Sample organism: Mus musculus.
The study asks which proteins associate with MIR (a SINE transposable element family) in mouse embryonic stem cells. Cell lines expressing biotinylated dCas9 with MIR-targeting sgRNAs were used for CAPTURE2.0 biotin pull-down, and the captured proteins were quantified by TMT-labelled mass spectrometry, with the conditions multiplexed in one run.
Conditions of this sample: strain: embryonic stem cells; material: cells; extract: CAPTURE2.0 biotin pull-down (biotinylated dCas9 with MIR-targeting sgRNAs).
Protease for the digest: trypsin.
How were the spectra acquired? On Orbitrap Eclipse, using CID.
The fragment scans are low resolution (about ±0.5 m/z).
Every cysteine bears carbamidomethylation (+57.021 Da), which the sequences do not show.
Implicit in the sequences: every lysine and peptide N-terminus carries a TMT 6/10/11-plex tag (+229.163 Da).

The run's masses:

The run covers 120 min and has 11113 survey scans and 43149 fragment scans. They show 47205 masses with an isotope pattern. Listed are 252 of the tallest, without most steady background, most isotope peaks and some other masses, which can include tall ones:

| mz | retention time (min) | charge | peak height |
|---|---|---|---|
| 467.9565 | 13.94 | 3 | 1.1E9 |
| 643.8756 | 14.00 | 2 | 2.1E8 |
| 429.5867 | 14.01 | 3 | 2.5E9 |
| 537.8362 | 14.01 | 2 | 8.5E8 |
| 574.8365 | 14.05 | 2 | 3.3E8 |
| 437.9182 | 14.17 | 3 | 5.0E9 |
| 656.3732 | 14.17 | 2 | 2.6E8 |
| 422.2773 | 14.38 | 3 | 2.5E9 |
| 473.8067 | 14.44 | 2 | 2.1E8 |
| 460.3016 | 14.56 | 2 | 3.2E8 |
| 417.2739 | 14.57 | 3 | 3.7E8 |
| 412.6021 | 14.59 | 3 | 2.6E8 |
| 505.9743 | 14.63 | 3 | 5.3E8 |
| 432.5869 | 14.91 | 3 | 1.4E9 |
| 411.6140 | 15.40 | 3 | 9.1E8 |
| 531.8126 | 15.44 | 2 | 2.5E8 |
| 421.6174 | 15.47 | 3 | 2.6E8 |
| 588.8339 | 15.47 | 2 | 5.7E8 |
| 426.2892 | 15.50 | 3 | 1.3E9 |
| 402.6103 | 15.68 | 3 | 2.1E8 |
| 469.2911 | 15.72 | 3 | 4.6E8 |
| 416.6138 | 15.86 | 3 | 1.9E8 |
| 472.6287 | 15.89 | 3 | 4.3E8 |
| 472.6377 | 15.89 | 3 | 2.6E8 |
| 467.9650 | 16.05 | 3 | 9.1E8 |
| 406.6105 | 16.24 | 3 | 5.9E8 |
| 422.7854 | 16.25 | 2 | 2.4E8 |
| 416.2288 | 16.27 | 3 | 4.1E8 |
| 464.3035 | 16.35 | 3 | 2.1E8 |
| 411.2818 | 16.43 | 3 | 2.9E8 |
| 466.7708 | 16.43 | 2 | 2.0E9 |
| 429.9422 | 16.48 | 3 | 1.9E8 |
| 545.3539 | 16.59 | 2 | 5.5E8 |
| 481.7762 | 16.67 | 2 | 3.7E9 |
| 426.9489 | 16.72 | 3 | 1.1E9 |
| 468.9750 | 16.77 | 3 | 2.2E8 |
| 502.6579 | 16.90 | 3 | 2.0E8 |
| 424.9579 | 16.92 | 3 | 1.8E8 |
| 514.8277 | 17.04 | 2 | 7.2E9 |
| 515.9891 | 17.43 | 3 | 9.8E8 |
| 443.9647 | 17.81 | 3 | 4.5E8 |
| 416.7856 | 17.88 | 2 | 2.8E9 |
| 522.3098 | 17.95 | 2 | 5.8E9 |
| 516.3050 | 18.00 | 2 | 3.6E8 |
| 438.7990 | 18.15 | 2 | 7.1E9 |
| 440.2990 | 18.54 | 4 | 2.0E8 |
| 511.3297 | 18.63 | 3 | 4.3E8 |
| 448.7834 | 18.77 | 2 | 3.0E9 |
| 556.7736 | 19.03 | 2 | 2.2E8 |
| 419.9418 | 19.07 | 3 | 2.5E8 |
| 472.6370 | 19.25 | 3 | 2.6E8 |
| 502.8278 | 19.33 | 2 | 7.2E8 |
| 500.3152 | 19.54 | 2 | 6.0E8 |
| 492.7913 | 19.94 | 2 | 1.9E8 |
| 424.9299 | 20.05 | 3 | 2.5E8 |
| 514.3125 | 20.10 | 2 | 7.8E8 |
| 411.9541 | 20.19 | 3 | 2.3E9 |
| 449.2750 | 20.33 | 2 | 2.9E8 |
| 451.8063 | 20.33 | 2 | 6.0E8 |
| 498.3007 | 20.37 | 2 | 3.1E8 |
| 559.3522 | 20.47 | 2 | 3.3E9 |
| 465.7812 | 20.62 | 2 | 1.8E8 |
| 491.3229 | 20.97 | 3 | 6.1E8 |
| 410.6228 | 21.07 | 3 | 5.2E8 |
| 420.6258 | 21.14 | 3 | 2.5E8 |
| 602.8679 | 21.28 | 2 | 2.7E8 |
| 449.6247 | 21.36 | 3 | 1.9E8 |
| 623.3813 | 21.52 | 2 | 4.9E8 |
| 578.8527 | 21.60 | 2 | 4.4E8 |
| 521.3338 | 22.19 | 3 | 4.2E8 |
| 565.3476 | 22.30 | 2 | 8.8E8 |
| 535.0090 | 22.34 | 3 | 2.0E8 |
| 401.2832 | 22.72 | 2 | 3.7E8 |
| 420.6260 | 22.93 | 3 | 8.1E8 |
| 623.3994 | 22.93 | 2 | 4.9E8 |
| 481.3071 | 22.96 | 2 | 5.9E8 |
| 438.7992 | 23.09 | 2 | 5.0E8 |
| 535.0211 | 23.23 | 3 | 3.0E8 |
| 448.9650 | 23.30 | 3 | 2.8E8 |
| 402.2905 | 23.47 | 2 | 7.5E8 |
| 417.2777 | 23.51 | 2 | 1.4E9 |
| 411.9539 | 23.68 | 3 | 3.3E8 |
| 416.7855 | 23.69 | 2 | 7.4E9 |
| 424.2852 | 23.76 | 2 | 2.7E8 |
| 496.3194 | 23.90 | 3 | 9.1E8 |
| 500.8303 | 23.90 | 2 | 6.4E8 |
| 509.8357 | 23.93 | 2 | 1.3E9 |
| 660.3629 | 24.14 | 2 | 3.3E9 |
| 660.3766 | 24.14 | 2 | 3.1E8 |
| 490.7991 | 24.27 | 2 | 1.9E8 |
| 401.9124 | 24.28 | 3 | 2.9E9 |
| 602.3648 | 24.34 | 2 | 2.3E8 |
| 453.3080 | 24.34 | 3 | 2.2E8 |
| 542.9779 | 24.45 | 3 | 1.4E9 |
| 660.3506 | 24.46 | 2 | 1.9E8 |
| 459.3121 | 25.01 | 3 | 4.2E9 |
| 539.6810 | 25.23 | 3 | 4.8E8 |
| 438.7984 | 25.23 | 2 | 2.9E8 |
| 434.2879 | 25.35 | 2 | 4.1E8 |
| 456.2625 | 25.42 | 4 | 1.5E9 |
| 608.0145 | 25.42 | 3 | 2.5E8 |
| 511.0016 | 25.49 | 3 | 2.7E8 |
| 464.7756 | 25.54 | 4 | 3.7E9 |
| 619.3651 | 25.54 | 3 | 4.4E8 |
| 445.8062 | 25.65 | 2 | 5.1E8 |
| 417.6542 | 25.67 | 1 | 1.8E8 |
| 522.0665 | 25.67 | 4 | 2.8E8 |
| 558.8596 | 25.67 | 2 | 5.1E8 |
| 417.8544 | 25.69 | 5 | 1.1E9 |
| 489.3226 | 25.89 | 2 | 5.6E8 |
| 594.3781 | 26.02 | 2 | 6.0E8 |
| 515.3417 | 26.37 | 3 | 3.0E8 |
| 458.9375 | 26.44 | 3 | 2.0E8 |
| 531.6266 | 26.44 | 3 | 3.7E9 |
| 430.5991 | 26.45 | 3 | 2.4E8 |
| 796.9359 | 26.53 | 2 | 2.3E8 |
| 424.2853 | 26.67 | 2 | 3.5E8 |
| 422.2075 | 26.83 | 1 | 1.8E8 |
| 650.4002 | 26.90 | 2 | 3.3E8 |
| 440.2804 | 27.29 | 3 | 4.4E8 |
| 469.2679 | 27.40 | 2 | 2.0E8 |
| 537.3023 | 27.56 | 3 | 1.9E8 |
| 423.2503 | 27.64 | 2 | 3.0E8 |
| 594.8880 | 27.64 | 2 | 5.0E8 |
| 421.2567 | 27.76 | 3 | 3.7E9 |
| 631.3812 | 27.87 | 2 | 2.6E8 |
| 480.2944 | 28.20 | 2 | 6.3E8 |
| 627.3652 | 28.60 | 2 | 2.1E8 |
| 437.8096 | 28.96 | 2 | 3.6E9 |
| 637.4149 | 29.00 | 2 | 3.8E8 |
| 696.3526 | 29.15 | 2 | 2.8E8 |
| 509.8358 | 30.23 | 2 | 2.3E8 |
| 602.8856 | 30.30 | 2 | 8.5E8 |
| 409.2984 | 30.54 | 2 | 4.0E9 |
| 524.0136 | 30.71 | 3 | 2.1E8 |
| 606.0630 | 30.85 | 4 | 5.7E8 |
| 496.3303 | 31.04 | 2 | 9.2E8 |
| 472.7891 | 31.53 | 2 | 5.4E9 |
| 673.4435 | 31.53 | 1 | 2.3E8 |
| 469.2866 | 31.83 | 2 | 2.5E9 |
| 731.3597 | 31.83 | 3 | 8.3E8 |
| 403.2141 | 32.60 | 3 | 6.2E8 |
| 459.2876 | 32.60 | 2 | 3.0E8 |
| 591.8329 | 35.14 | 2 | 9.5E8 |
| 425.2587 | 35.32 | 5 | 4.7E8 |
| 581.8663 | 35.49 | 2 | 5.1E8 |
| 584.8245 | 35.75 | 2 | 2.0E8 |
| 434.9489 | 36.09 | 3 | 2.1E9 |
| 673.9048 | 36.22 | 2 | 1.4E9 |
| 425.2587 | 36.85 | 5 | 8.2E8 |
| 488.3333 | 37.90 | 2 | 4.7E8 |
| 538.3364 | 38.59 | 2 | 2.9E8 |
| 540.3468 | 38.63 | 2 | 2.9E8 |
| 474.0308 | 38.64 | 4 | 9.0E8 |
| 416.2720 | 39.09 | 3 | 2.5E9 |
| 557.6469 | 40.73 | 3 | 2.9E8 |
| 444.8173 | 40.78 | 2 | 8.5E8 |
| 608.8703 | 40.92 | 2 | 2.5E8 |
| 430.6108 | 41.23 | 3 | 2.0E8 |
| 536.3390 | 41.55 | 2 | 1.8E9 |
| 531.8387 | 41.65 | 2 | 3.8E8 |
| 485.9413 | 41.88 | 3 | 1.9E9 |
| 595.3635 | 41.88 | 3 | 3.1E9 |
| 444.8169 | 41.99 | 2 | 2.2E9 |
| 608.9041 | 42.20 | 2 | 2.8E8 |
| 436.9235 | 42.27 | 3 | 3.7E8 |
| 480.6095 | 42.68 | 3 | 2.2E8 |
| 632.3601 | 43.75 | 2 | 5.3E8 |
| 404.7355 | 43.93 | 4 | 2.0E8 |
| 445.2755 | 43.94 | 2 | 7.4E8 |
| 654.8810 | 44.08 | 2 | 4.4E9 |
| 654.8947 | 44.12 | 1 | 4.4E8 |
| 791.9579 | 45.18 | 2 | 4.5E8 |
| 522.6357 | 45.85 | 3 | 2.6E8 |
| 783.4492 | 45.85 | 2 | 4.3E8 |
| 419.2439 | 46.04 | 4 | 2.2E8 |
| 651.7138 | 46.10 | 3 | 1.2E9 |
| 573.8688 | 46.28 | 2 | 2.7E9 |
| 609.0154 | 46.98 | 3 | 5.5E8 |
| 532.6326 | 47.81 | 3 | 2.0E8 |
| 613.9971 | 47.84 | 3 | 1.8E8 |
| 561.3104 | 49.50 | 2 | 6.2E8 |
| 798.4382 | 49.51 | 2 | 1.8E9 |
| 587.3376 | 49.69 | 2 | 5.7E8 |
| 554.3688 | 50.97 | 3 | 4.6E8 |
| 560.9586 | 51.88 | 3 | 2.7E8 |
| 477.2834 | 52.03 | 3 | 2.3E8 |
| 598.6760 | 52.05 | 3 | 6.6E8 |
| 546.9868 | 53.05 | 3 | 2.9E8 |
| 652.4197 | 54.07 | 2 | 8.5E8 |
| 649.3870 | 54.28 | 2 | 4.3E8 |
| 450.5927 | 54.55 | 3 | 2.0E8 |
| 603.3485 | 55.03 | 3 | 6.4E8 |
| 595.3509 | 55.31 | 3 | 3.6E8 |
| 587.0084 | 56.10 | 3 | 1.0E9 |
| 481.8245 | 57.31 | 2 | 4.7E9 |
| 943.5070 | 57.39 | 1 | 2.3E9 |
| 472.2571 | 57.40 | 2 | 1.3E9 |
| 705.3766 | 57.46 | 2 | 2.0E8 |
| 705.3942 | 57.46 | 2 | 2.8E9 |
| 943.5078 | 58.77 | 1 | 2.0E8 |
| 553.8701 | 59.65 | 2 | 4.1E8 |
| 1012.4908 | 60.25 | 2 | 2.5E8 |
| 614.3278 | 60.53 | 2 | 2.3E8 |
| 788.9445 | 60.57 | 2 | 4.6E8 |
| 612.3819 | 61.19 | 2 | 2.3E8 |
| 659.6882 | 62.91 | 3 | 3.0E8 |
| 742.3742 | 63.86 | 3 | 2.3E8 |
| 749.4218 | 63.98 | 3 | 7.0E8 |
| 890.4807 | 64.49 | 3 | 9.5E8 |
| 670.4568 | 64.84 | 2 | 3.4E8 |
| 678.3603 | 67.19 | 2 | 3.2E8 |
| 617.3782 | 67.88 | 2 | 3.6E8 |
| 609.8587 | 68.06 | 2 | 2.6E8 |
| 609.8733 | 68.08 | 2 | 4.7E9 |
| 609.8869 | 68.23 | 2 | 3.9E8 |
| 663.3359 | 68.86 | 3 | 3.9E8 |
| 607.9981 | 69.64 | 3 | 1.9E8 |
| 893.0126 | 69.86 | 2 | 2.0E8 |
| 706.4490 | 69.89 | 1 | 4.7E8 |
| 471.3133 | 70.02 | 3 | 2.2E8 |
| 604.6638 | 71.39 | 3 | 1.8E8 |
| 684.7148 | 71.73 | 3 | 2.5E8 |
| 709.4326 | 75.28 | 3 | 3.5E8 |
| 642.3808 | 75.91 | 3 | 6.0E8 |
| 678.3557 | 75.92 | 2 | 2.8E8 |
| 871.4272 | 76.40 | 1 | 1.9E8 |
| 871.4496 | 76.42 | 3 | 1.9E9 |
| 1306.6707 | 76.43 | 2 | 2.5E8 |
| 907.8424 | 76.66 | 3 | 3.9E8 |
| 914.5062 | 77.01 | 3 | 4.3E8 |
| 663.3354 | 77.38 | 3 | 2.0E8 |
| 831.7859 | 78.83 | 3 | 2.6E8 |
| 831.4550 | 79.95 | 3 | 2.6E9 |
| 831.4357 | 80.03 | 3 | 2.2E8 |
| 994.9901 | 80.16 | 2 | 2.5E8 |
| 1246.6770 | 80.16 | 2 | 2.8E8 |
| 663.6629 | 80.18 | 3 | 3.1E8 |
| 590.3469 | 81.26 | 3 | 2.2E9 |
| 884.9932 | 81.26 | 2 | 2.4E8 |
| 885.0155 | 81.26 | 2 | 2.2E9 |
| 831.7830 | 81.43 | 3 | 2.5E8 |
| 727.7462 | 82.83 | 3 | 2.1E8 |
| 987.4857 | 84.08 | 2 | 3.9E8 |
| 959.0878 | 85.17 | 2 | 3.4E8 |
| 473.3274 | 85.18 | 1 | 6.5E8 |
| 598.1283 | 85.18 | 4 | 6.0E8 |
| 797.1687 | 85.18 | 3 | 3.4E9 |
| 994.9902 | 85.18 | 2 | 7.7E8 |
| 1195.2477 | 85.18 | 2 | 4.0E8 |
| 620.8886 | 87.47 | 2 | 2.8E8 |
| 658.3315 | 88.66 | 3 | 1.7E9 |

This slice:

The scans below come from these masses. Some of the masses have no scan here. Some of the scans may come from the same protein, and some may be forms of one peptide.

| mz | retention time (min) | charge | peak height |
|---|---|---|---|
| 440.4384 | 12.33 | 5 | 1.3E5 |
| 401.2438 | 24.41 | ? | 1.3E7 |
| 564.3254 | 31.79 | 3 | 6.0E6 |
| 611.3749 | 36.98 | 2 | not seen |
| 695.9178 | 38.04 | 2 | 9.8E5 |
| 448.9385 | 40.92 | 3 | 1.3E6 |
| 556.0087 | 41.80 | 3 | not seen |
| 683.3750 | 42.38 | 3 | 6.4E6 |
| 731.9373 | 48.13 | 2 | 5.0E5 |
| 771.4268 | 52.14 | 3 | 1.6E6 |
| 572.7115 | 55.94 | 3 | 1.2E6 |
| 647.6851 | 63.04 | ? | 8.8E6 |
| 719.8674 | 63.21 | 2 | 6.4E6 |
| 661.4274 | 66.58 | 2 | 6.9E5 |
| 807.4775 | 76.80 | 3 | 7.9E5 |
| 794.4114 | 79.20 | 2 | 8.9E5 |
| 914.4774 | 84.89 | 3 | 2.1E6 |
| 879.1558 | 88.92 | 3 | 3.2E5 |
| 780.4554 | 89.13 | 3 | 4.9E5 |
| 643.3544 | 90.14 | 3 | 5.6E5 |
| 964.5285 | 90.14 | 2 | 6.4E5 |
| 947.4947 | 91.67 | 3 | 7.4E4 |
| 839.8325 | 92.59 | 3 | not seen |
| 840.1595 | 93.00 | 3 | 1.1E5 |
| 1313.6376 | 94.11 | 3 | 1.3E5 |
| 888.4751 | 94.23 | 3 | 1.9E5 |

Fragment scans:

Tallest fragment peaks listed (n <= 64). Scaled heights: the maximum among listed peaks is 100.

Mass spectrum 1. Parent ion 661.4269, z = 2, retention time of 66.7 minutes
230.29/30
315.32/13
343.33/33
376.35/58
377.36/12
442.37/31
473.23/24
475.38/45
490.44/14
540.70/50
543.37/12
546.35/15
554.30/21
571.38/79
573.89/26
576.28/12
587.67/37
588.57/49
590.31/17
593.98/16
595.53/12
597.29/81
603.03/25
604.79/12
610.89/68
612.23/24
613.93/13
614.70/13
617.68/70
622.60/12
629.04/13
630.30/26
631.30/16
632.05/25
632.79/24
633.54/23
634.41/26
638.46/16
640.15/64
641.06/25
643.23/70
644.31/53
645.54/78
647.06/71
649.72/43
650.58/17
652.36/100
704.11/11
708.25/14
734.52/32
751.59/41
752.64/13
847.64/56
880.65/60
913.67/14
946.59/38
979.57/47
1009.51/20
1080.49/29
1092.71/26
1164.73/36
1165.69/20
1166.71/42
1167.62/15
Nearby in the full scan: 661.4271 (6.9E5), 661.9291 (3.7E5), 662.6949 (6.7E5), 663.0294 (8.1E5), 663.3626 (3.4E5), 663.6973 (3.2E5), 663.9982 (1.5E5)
Sequence: LVEYIVK - 0.99
Annotation:
376.35 y1
475.38 y2
588.57 y3
751.59 y4
880.65 y5
979.57 y6
490.44 y6 2+
343.33 b1
442.37 b2
571.38 b3
734.52 b4
847.64 b5
946.59 b6
315.32 a1
543.37 a3
652.36 precursor-H2O 2+
377.36 y1 13C
752.64 y4 13C

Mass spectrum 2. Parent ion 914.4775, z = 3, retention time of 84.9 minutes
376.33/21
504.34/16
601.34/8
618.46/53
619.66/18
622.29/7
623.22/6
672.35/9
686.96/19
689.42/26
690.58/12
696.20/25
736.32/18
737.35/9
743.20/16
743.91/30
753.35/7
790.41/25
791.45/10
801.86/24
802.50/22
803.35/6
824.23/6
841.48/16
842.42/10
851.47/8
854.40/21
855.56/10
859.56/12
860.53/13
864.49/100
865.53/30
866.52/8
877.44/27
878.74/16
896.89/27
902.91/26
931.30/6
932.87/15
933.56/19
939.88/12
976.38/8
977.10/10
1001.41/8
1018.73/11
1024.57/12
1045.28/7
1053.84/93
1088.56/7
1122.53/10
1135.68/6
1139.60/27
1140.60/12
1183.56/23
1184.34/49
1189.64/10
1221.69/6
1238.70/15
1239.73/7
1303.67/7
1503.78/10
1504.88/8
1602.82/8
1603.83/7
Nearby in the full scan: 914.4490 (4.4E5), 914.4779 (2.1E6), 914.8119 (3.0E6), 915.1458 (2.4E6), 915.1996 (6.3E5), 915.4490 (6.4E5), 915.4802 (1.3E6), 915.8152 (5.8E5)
Sequence: DMFLQPDLNSLVDFSTANQK - 0.99
Annotation:
376.33 y1
504.34 y2
618.46 y3
689.42 y4
790.41 y5
877.44 y6
1024.57 y7
1139.60 y8
1238.70 y9
939.88 y15 2+
736.32 b4
864.49 b5
1189.64 b8
1303.67 b9
696.20 b10 2+
1503.78 b11
1602.82 b12
801.86 b12 2+
932.87 b14 2+
976.38 b15 2+
1183.56 b19 2+
601.34 y3-NH3
672.35 y4-NH3
860.53 y6-NH3
1122.53 y8-NH3
1221.69 y9-NH3
686.96 b10-H2O 2+
1053.84 b17-H2O 2+
859.56 b13 2+ or y6-H2O
619.66 y3 13C
690.58 y4 13C
737.35 b4 13C
791.45 y5 13C
865.53 b5 13C
1140.60 y8 13C
1239.73 y9 13C
1504.88 b11 13C
1603.83 b12 13C

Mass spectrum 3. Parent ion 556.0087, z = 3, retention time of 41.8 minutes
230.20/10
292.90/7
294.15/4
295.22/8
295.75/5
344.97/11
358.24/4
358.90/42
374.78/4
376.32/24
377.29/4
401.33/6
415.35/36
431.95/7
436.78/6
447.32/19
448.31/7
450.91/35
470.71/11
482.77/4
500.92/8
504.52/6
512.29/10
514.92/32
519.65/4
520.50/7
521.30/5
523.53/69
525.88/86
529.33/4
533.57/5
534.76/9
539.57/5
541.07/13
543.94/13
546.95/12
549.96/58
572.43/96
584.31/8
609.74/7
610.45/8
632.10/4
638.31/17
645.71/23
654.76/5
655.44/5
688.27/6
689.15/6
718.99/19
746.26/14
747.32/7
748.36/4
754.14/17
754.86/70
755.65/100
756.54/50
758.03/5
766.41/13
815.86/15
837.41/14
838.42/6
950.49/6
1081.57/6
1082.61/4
Sequence: EKALENFK - 0.95
Annotation:
376.32 y1
523.53 y2
766.41 y4
950.49 y6
358.90 b2 2+
450.91 b4 2+
572.43 b6 2+
358.24 y1-H2O
645.71 b7 2+ or y7-H2O 2+
549.96 precursor-H2O 3+
377.29 y1 13C

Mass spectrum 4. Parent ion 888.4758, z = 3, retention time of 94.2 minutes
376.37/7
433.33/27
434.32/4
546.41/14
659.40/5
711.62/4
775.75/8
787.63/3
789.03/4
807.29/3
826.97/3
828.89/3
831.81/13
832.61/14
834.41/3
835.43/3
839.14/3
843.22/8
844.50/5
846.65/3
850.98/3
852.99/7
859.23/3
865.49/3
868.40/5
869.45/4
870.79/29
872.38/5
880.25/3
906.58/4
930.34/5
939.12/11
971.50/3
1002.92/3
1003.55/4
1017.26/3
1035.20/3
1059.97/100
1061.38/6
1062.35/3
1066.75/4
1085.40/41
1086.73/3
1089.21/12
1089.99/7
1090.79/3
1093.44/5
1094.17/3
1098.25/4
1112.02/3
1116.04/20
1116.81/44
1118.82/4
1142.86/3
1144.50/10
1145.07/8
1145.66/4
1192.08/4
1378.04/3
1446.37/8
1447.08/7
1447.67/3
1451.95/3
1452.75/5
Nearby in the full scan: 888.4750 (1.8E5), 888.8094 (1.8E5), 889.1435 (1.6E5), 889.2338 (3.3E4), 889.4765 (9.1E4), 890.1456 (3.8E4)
Sequence: VCFEDPEWEQLITQLLGK - 0.90
Annotation:
376.37 y1
433.33 y2
546.41 y3
659.40 y4
787.63 y5
775.75 b10 2+
831.81 b11 2+
939.12 b13 2+
1059.97 b15 2+
1116.04 b16 2+
1144.50 b17 2+
870.79 y6-H2O
434.32 y2 13C

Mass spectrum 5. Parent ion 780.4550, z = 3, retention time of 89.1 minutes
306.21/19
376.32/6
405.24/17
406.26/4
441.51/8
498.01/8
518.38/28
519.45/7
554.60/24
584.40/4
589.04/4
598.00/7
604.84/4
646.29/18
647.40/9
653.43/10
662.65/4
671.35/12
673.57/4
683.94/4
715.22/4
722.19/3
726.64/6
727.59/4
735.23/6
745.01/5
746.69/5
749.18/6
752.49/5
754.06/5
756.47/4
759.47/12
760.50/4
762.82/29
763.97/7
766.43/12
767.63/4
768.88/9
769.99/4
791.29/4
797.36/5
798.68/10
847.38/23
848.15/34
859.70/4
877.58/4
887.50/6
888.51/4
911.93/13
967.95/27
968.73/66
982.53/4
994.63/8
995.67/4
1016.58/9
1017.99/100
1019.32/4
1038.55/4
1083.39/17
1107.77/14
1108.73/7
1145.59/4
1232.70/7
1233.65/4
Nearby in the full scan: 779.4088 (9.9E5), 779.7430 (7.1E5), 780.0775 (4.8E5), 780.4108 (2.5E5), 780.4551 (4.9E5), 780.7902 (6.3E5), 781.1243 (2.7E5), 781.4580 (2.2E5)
Sequence: LLGASLPLLSEEQLQLVMR - 0.99
Annotation:
306.21 y2
405.24 y3
518.38 y4
646.29 y5
759.47 y6
887.50 y7
1016.58 y8
1145.59 y9
1232.70 y10
673.57 y11 2+
584.40 b4
671.35 b5
994.63 b8
1107.77 b9
554.60 b9 2+
598.00 b10 2+
847.38 b14 2+
911.93 b15 2+
967.95 b16 2+
1017.99 b17 2+
1083.39 b18 2+
766.43 b6-H2O
653.43 b5-H2O or b11-H2O 2+
406.26 y3 13C
519.45 y4 13C
647.40 y5 13C
760.50 y6 13C
767.63 b6-H2O 13C
888.51 y7 13C
995.67 b8 13C
1108.73 b9 13C
1233.65 y10 13C

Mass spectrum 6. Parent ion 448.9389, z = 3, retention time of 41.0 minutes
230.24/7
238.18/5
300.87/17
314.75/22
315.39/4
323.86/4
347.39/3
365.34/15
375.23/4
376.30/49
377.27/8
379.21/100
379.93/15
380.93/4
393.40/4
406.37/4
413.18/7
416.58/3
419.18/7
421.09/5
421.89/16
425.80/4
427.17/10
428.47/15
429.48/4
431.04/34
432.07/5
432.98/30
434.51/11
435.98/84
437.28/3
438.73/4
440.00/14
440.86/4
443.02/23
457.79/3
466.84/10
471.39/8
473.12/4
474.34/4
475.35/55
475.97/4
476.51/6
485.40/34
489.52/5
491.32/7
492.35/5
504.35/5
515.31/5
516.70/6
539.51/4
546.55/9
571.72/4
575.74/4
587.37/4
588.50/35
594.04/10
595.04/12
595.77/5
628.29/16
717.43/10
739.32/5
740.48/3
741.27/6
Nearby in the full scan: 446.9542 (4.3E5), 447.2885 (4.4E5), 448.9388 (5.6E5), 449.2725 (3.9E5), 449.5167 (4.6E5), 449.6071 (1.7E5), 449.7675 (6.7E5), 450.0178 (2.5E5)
Sequence: NFHELVK - 0.95
Annotation:
376.30 y1
475.35 y2
588.50 y3
717.43 y4
491.32 b2
628.29 b3
314.75 b3 2+
379.21 b4 2+
435.98 b5 2+
485.40 b6 2+
443.02 precursor-H2O 3+
377.27 y1 13C

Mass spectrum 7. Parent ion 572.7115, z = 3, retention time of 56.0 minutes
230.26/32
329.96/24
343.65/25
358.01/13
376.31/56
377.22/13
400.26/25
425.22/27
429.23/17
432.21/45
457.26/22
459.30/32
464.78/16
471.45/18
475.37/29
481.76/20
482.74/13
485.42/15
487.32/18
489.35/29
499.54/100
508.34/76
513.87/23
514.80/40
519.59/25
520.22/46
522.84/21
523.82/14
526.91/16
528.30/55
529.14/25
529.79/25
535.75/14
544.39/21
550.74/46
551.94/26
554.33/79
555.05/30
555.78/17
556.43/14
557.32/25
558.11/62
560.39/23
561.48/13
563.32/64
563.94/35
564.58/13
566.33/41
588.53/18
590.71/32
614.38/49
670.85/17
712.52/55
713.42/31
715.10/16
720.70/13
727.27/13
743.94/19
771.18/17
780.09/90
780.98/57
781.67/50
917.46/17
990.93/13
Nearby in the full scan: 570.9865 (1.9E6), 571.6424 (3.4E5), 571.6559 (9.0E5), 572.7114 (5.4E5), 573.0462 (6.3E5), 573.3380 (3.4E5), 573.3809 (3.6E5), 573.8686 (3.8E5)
Sequence: KVLEEGLLK - 0.98
Annotation:
376.31 y1
489.35 y2
917.46 y6
459.30 y6 2+
343.65 b2 2+
400.26 b3 2+
464.78 b4 2+
529.79 b5 2+
558.11 b6 2+
614.38 b7 2+
670.85 b8 2+
471.45 y2-H2O
377.22 y1 13C

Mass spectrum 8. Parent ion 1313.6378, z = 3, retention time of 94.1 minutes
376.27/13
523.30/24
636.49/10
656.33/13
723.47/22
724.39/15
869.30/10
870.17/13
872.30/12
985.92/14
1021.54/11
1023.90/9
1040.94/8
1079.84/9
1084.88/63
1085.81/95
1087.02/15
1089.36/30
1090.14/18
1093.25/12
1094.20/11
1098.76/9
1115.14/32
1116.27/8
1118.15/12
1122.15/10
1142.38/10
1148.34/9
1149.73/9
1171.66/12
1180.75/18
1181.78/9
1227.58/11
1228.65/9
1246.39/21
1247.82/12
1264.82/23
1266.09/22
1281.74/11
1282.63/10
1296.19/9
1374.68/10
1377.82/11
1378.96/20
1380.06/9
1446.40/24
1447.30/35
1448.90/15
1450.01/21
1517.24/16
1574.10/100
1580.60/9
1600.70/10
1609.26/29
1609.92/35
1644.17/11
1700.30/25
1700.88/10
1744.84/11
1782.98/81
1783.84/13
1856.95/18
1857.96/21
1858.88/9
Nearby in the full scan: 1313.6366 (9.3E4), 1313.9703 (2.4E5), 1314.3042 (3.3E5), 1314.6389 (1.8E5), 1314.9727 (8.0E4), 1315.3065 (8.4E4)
Sequence: AGNALGGVDNEEEEELGDEAMMALDQNLASLFK - 0.90
Annotation:
376.27 y1
523.30 y2
636.49 y3
723.47 y4
1021.54 y7
1149.73 y8
1264.82 y9
1377.82 y10
1448.90 y11
656.33 b5
1856.95 b16
1079.84 b19 2+
1115.14 b20 2+
1180.75 b21 2+
1246.39 b22 2+
1281.74 b23 2+
1247.82 y9-NH3
1171.66 b21-H2O 2+
1098.76 y18 2+ or b10
1227.58 b11 or y20 2+
1857.96 b16 13C

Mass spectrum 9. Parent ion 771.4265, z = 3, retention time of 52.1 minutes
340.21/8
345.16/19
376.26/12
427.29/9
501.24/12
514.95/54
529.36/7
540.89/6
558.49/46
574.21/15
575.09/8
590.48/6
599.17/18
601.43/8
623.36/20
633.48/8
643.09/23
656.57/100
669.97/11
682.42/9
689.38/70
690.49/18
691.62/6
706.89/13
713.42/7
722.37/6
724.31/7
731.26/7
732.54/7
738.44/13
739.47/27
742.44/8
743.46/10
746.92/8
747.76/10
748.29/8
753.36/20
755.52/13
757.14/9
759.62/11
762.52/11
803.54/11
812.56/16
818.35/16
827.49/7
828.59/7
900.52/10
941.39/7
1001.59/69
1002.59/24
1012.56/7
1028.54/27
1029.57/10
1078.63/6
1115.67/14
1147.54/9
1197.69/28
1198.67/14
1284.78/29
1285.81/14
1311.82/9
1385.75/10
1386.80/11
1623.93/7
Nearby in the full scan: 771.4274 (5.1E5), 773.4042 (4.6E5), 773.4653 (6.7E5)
Sequence: LSQVN[Deamidated]GATPVSPIEPESK - 0.90
Annotation:
376.26 y1
689.38 y4
345.16 y4 2+
818.35 y5
1028.54 y7
514.95 y7 2+
1115.67 y8
1311.82 y10
656.57 y10 2+
706.89 y11 2+
742.44 y12 2+
828.59 y14 2+
900.52 b7
1001.59 b8
1197.69 b10
1284.78 b11
643.09 b11 2+
747.76 b13 2+
1623.93 b14
755.52 b5-NH3
540.89 b9-H2O 2+
590.48 b10-H2O 2+
682.42 b12-H2O 2+
803.54 b14-H2O 2+
558.49 b3 or y8 2+
812.56 b14 2+ or b6-NH3
690.49 y4 13C
1002.59 b8 13C
1029.57 y7 13C
1198.67 b10 13C
1285.81 b11 13C

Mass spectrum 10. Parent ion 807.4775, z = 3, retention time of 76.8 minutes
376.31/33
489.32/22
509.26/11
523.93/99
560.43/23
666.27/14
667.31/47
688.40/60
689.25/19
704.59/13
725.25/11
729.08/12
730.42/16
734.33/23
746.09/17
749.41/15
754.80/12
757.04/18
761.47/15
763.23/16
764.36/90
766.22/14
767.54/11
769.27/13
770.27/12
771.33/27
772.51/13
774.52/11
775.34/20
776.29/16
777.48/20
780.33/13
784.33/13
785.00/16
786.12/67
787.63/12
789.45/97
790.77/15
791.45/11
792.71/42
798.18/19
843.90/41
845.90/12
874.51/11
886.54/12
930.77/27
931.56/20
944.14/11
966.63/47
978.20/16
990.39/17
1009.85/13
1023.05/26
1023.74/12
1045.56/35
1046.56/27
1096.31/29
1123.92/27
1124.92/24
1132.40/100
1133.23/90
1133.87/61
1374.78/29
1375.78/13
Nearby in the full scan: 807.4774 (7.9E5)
Sequence: TASQLLSDLTDKEALK - 0.99
Annotation:
376.31 y1
560.43 y3
746.09 y9 2+
789.45 y10 2+
845.90 y11 2+
730.42 b5
1374.78 b11
1023.05 b15 2+
489.32 y2 or b3
930.77 b7 or b13 2+
966.63 y13 2+ or b14 2+
1045.56 b8 or y15 2+

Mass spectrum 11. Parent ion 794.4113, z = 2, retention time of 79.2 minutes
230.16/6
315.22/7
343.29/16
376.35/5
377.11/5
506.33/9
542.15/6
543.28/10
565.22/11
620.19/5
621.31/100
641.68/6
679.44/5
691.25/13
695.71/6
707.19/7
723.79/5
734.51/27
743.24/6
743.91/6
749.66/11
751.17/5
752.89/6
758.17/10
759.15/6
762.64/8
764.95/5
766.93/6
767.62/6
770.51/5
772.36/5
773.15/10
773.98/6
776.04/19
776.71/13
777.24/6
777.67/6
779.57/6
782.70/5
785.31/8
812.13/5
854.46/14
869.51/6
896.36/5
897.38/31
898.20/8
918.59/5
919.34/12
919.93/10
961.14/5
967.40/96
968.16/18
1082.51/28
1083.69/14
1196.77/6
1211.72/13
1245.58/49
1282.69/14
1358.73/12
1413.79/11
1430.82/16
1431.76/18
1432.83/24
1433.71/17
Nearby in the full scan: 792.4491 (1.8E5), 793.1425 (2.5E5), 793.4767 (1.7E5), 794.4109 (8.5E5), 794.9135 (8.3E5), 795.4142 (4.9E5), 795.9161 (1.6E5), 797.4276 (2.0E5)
Sequence: LYDLYWQAMR - 0.99
Annotation:
377.11 y3
691.25 y5
854.46 y6
967.40 y7
1082.51 y8
1245.58 y9
343.29 b1
506.33 b2
621.31 b3
734.51 b4
897.38 b5
1211.72 b7
1282.69 b8
1413.79 b9
315.22 a1
869.51 a5
898.20 b5 13C

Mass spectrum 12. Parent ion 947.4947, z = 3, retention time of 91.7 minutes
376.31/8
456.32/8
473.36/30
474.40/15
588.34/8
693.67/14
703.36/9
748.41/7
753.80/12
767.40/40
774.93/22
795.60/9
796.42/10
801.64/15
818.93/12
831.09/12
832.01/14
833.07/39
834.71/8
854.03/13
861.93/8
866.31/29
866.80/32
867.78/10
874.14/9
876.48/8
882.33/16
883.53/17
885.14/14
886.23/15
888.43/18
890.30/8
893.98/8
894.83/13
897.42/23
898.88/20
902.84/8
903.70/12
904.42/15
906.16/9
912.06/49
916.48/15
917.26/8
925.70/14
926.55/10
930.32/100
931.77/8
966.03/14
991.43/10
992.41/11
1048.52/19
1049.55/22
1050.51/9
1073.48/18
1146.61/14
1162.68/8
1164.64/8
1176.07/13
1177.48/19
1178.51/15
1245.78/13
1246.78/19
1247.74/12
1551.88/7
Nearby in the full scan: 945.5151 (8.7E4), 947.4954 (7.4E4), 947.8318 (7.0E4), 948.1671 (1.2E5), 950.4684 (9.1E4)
Sequence: IIPEISTYVGTFLEGCQDDPK - 0.90
Annotation:
376.31 y1
473.36 y2
588.34 y3
703.36 y4
991.43 y6
1048.52 y7
1177.48 y8
795.60 b5
1146.61 b8
1245.78 b9
897.42 b14 2+
925.70 b15 2+
693.67 b11-H2O 2+
916.48 b15-H2O 2+
767.40 b12-H2O 2+ or a5
1178.51 y8 13C

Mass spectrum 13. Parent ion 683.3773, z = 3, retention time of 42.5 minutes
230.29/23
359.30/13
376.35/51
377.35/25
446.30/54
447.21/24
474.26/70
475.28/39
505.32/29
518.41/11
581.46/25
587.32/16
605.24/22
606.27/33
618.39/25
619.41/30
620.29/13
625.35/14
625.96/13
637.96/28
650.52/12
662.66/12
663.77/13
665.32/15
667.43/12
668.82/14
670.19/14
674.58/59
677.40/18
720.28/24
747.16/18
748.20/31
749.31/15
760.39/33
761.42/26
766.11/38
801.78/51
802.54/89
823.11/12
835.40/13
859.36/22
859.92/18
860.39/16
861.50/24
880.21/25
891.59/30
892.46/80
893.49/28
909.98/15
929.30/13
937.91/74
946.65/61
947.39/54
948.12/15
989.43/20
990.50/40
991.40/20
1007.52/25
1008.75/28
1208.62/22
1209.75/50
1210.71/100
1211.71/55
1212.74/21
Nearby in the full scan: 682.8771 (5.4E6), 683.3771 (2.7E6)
Sequence: no confident match

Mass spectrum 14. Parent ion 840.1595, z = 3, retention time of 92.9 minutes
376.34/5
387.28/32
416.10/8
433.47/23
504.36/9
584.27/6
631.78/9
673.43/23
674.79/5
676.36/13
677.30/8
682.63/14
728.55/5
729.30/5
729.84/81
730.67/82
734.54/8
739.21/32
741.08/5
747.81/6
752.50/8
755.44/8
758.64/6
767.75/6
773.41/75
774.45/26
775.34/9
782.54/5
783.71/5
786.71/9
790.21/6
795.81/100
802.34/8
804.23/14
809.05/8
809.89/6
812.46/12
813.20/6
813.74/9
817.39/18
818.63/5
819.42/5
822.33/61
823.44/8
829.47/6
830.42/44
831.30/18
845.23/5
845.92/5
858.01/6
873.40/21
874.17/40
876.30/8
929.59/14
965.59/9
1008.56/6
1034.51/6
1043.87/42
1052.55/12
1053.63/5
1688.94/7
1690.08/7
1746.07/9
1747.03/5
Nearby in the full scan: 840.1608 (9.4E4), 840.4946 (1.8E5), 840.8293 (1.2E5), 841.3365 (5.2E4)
Sequence: QIISFFSPLTILVGPN[Deamidated]GAGK - 0.95
Annotation:
376.34 y1
433.47 y2
504.36 y3
676.36 y5
773.41 y6
387.28 y6 2+
830.42 y7
929.59 y8
584.27 b3
965.59 b6
1052.55 b7
631.78 b9 2+
682.63 b10 2+
739.21 b11 2+
795.81 b12 2+
1688.94 b13
845.23 b13 2+
1746.07 b14
873.40 b14 2+
1008.56 b17 2+
1043.87 b18 2+
755.44 y6-H2O
812.46 y7-H2O
673.43 b10-H2O 2+
729.84 b11-H2O 2+
786.71 b12-H2O 2+
774.45 y6 13C
831.30 y7 13C
1053.63 b7 13C
1690.08 b13 13C
1747.03 b14 13C

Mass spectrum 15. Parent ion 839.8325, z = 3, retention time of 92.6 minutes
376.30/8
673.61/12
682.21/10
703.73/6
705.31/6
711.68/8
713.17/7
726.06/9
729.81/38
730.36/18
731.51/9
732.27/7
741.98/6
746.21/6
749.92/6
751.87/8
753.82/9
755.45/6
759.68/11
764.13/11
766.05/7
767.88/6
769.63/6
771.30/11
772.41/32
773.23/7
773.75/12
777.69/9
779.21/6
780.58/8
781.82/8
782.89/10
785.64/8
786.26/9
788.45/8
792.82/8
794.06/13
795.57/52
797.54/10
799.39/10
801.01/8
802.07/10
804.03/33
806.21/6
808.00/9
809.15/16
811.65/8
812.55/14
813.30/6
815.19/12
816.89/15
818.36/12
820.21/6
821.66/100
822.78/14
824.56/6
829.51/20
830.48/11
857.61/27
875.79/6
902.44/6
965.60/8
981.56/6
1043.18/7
Against scan 14, this peptide measures about 0.98 Da lighter. Recurring here: that scan's b6, b12 2+ and y1.
Sequence: QIISFFSPLTILVGPNGAGK - 0.90
Annotation:
376.30 y1
772.41 y6
829.51 y7
818.36 b5
965.60 b6
795.57 b12 2+
1043.18 b18 2+
755.45 y6-NH3
673.61 b10-H2O 2+
729.81 b11-H2O 2+
773.23 y6 13C
830.48 y7 13C

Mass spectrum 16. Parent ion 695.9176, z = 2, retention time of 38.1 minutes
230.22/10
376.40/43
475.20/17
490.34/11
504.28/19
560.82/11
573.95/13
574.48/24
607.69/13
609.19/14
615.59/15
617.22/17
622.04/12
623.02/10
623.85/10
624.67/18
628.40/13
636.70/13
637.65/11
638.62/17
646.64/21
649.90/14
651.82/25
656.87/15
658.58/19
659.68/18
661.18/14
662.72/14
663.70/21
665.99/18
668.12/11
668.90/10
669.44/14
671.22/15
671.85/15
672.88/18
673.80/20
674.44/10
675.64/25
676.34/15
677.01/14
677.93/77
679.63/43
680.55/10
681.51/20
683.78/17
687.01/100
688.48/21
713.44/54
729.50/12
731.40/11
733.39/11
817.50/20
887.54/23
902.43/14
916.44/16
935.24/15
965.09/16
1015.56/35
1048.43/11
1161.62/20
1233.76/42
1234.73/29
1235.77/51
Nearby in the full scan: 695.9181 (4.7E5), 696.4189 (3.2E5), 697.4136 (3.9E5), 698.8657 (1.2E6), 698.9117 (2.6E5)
Sequence: SSAVEALQK - 0.99
Annotation:
504.28 y2
688.48 y4
817.50 y5
916.44 y6
475.20 b3
574.48 b4
887.54 b7
1015.56 b8
376.40 y1 or a2
687.01 precursor-H2O 2+

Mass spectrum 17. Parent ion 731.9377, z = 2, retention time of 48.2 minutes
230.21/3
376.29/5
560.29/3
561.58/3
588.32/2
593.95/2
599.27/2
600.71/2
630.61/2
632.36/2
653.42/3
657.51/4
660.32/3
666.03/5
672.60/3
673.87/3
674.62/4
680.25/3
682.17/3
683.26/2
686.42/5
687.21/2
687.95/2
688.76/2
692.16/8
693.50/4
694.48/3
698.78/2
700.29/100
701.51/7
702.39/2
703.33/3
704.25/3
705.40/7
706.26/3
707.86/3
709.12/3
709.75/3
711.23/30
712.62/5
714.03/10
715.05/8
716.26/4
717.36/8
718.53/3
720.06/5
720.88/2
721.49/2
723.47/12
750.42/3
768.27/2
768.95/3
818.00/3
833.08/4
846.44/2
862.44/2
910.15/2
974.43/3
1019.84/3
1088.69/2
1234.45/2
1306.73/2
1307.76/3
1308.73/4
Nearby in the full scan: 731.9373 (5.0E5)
Sequence: QQLM[Oxidation]EVLK - 0.98
Annotation:
376.29 y1
717.36 y4
599.27 b3
974.43 b6
700.29 y4-NH3
846.44 y5-H2O
718.53 y4 13C

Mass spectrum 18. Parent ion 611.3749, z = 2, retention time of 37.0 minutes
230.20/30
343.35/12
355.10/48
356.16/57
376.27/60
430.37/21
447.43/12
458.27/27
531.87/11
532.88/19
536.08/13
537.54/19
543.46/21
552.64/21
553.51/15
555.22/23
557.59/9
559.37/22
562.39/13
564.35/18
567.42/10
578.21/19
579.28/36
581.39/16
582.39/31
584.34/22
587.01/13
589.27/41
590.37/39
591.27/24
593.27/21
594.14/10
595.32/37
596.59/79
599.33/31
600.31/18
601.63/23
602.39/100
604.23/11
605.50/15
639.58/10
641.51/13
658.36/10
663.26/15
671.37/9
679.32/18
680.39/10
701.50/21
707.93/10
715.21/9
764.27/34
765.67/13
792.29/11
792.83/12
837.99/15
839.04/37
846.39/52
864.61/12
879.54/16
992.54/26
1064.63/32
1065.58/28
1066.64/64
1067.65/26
Sequence: LDTVTSK - 0.90
Annotation:
376.27 y1
564.35 y3
663.26 y4
764.27 y5
879.54 y6
343.35 b1
458.27 b2
559.37 b3
658.36 b4
846.39 b6
430.37 a2
602.39 precursor-H2O 2+

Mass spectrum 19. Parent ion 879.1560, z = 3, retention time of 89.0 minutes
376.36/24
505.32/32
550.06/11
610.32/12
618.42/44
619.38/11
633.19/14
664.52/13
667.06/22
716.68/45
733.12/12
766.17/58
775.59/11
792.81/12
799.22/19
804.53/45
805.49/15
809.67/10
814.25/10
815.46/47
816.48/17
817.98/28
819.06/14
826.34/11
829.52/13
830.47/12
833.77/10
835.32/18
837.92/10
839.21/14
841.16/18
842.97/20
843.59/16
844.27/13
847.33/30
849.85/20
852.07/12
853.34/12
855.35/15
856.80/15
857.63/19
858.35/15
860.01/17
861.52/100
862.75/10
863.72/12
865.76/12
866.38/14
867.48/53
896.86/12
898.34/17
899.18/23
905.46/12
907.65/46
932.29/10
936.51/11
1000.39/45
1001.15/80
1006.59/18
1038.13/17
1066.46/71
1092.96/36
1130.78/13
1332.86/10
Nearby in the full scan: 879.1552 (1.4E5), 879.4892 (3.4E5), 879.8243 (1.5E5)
Sequence: ASSLGSETAEGIVVVTTWIEK - 0.90
Annotation:
376.36 y1
505.32 y2
618.42 y3
804.53 y4
905.46 y5
1006.59 y6
861.52 b7
610.32 b11 2+
1332.86 b12
667.06 b12 2+
716.68 b13 2+
766.17 b14 2+
815.46 b15 2+
1066.46 b19 2+
1130.78 b20 2+
907.65 b17-H2O 2+
619.38 y3 13C
805.49 y4 13C

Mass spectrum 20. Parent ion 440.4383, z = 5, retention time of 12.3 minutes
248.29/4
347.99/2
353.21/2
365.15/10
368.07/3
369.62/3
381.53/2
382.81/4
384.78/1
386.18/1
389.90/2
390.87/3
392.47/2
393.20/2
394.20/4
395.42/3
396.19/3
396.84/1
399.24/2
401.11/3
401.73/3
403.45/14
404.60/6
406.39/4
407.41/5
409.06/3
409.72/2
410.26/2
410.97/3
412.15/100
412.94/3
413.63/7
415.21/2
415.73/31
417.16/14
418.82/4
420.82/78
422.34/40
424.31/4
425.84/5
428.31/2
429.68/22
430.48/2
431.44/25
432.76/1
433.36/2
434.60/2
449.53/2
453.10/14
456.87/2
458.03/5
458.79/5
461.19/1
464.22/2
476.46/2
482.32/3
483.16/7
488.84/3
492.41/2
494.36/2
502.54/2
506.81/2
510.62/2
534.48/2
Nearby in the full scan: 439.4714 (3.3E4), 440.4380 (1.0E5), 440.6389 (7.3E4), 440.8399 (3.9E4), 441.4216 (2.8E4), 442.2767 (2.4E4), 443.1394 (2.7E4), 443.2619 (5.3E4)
Sequence: not identified

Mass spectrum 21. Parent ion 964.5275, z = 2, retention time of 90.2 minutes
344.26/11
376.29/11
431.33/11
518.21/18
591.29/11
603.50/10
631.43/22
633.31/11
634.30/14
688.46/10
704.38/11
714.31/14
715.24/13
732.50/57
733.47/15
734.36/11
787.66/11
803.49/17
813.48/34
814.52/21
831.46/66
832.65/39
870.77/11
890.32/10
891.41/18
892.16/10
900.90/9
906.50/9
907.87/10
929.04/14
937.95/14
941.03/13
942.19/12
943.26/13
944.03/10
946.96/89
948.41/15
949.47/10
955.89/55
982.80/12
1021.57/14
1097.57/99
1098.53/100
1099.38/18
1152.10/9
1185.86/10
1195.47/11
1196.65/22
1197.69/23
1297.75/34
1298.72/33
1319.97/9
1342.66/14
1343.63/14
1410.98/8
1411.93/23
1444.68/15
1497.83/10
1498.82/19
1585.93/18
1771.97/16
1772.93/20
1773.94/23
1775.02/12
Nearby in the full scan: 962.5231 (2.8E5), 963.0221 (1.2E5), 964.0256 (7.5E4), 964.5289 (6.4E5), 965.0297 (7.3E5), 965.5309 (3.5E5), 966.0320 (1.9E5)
Sequence: NSSLTVPMFLSLFSR - 0.99
Annotation:
1097.57 y9
1196.65 y10
1297.75 y11
1410.98 y12
1497.83 y13
344.26 b1
431.33 b2
518.21 b3
631.43 b4
732.50 b5
831.46 b6
591.29 y5-H2O
714.31 b5-H2O
813.48 b6-H2O
603.50 a4
803.49 a6
704.38 a5 or y6-H2O
955.89 precursor-H2O 2+
733.47 b5 13C
832.65 b6 13C
1298.72 y11 13C

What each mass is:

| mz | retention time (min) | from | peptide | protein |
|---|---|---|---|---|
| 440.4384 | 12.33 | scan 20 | no label | - |
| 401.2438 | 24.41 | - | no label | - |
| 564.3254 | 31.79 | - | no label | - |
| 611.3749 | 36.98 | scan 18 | LDTVTSK | Rad50 |
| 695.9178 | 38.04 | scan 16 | SSAVEALQK | Pwwp3a |
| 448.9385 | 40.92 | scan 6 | NFHELVK | Rad50 |
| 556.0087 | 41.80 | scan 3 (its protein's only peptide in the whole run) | EKALENFK | Ddx43 (rests on one peptide) |
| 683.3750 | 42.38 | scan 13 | no label | - |
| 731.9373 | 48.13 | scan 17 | QQLM[Oxidation]EVLK | Mybbp1a |
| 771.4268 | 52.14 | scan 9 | LSQVN[Deamidated]GATPVSPIEPESK | Mybbp1a |
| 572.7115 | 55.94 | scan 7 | KVLEEGLLK | Mybbp1a |
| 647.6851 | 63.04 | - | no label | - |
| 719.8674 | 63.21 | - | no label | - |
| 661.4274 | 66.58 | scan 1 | LVEYIVK | Pwwp3a |
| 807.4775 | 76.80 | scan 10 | TASQLLSDLTDKEALK | Rad50 |
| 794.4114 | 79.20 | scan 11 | LYDLYWQAMR | Mybbp1a |
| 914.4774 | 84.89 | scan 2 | DMFLQPDLNSLVDFSTANQK | Mybbp1a |
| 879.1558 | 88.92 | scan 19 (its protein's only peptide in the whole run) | ASSLGSETAEGIVVVTTWIEK | Mettl16 (rests on one peptide) |
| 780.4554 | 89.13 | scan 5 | LLGASLPLLSEEQLQLVMR | Mybbp1a |
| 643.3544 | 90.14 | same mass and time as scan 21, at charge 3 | NSSLTVPMFLSLFSR | Mybbp1a |
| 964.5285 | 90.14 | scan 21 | NSSLTVPMFLSLFSR | Mybbp1a |
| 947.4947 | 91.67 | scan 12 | IIPEISTYVGTFLEGCQDDPK | Mybbp1a |
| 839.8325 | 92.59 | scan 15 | QIISFFSPLTILVGPNGAGK | Rad50 |
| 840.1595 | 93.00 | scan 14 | QIISFFSPLTILVGPN[Deamidated]GAGK | Rad50 |
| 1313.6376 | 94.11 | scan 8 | AGNALGGVDNEEEEELGDEAMMALDQNLASLFK | Mybbp1a |
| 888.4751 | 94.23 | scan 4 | VCFEDPEWEQLITQLLGK | Mybbp1a |

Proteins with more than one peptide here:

- Scans 1 and 16: 2 peptides of PWWP domain-containing DNA repair factor 3A (Pwwp3a, Q6DID5). These scans cover residues 53-61 and 547-553 of its 682 residues.
- Scans 2, 4, 5, 7, 8, 9, 11, 12, 17 and 21: 10 peptides of Myb-binding protein 1A (Mybbp1a, Q7TPV4). These scans cover residues 285-293, 306-324, 346-366, 410-429, 757-797, 985-999, 1042-1059, 1132-1141 and 1270-1287 of its 1344 residues.
- Scans 6, 10, 14, 15 and 18: 4 peptides of DNA repair protein RAD50 (Rad50, P70388). These scans cover residues 23-42, 395-401, 410-425 and 839-845 of its 1312 residues.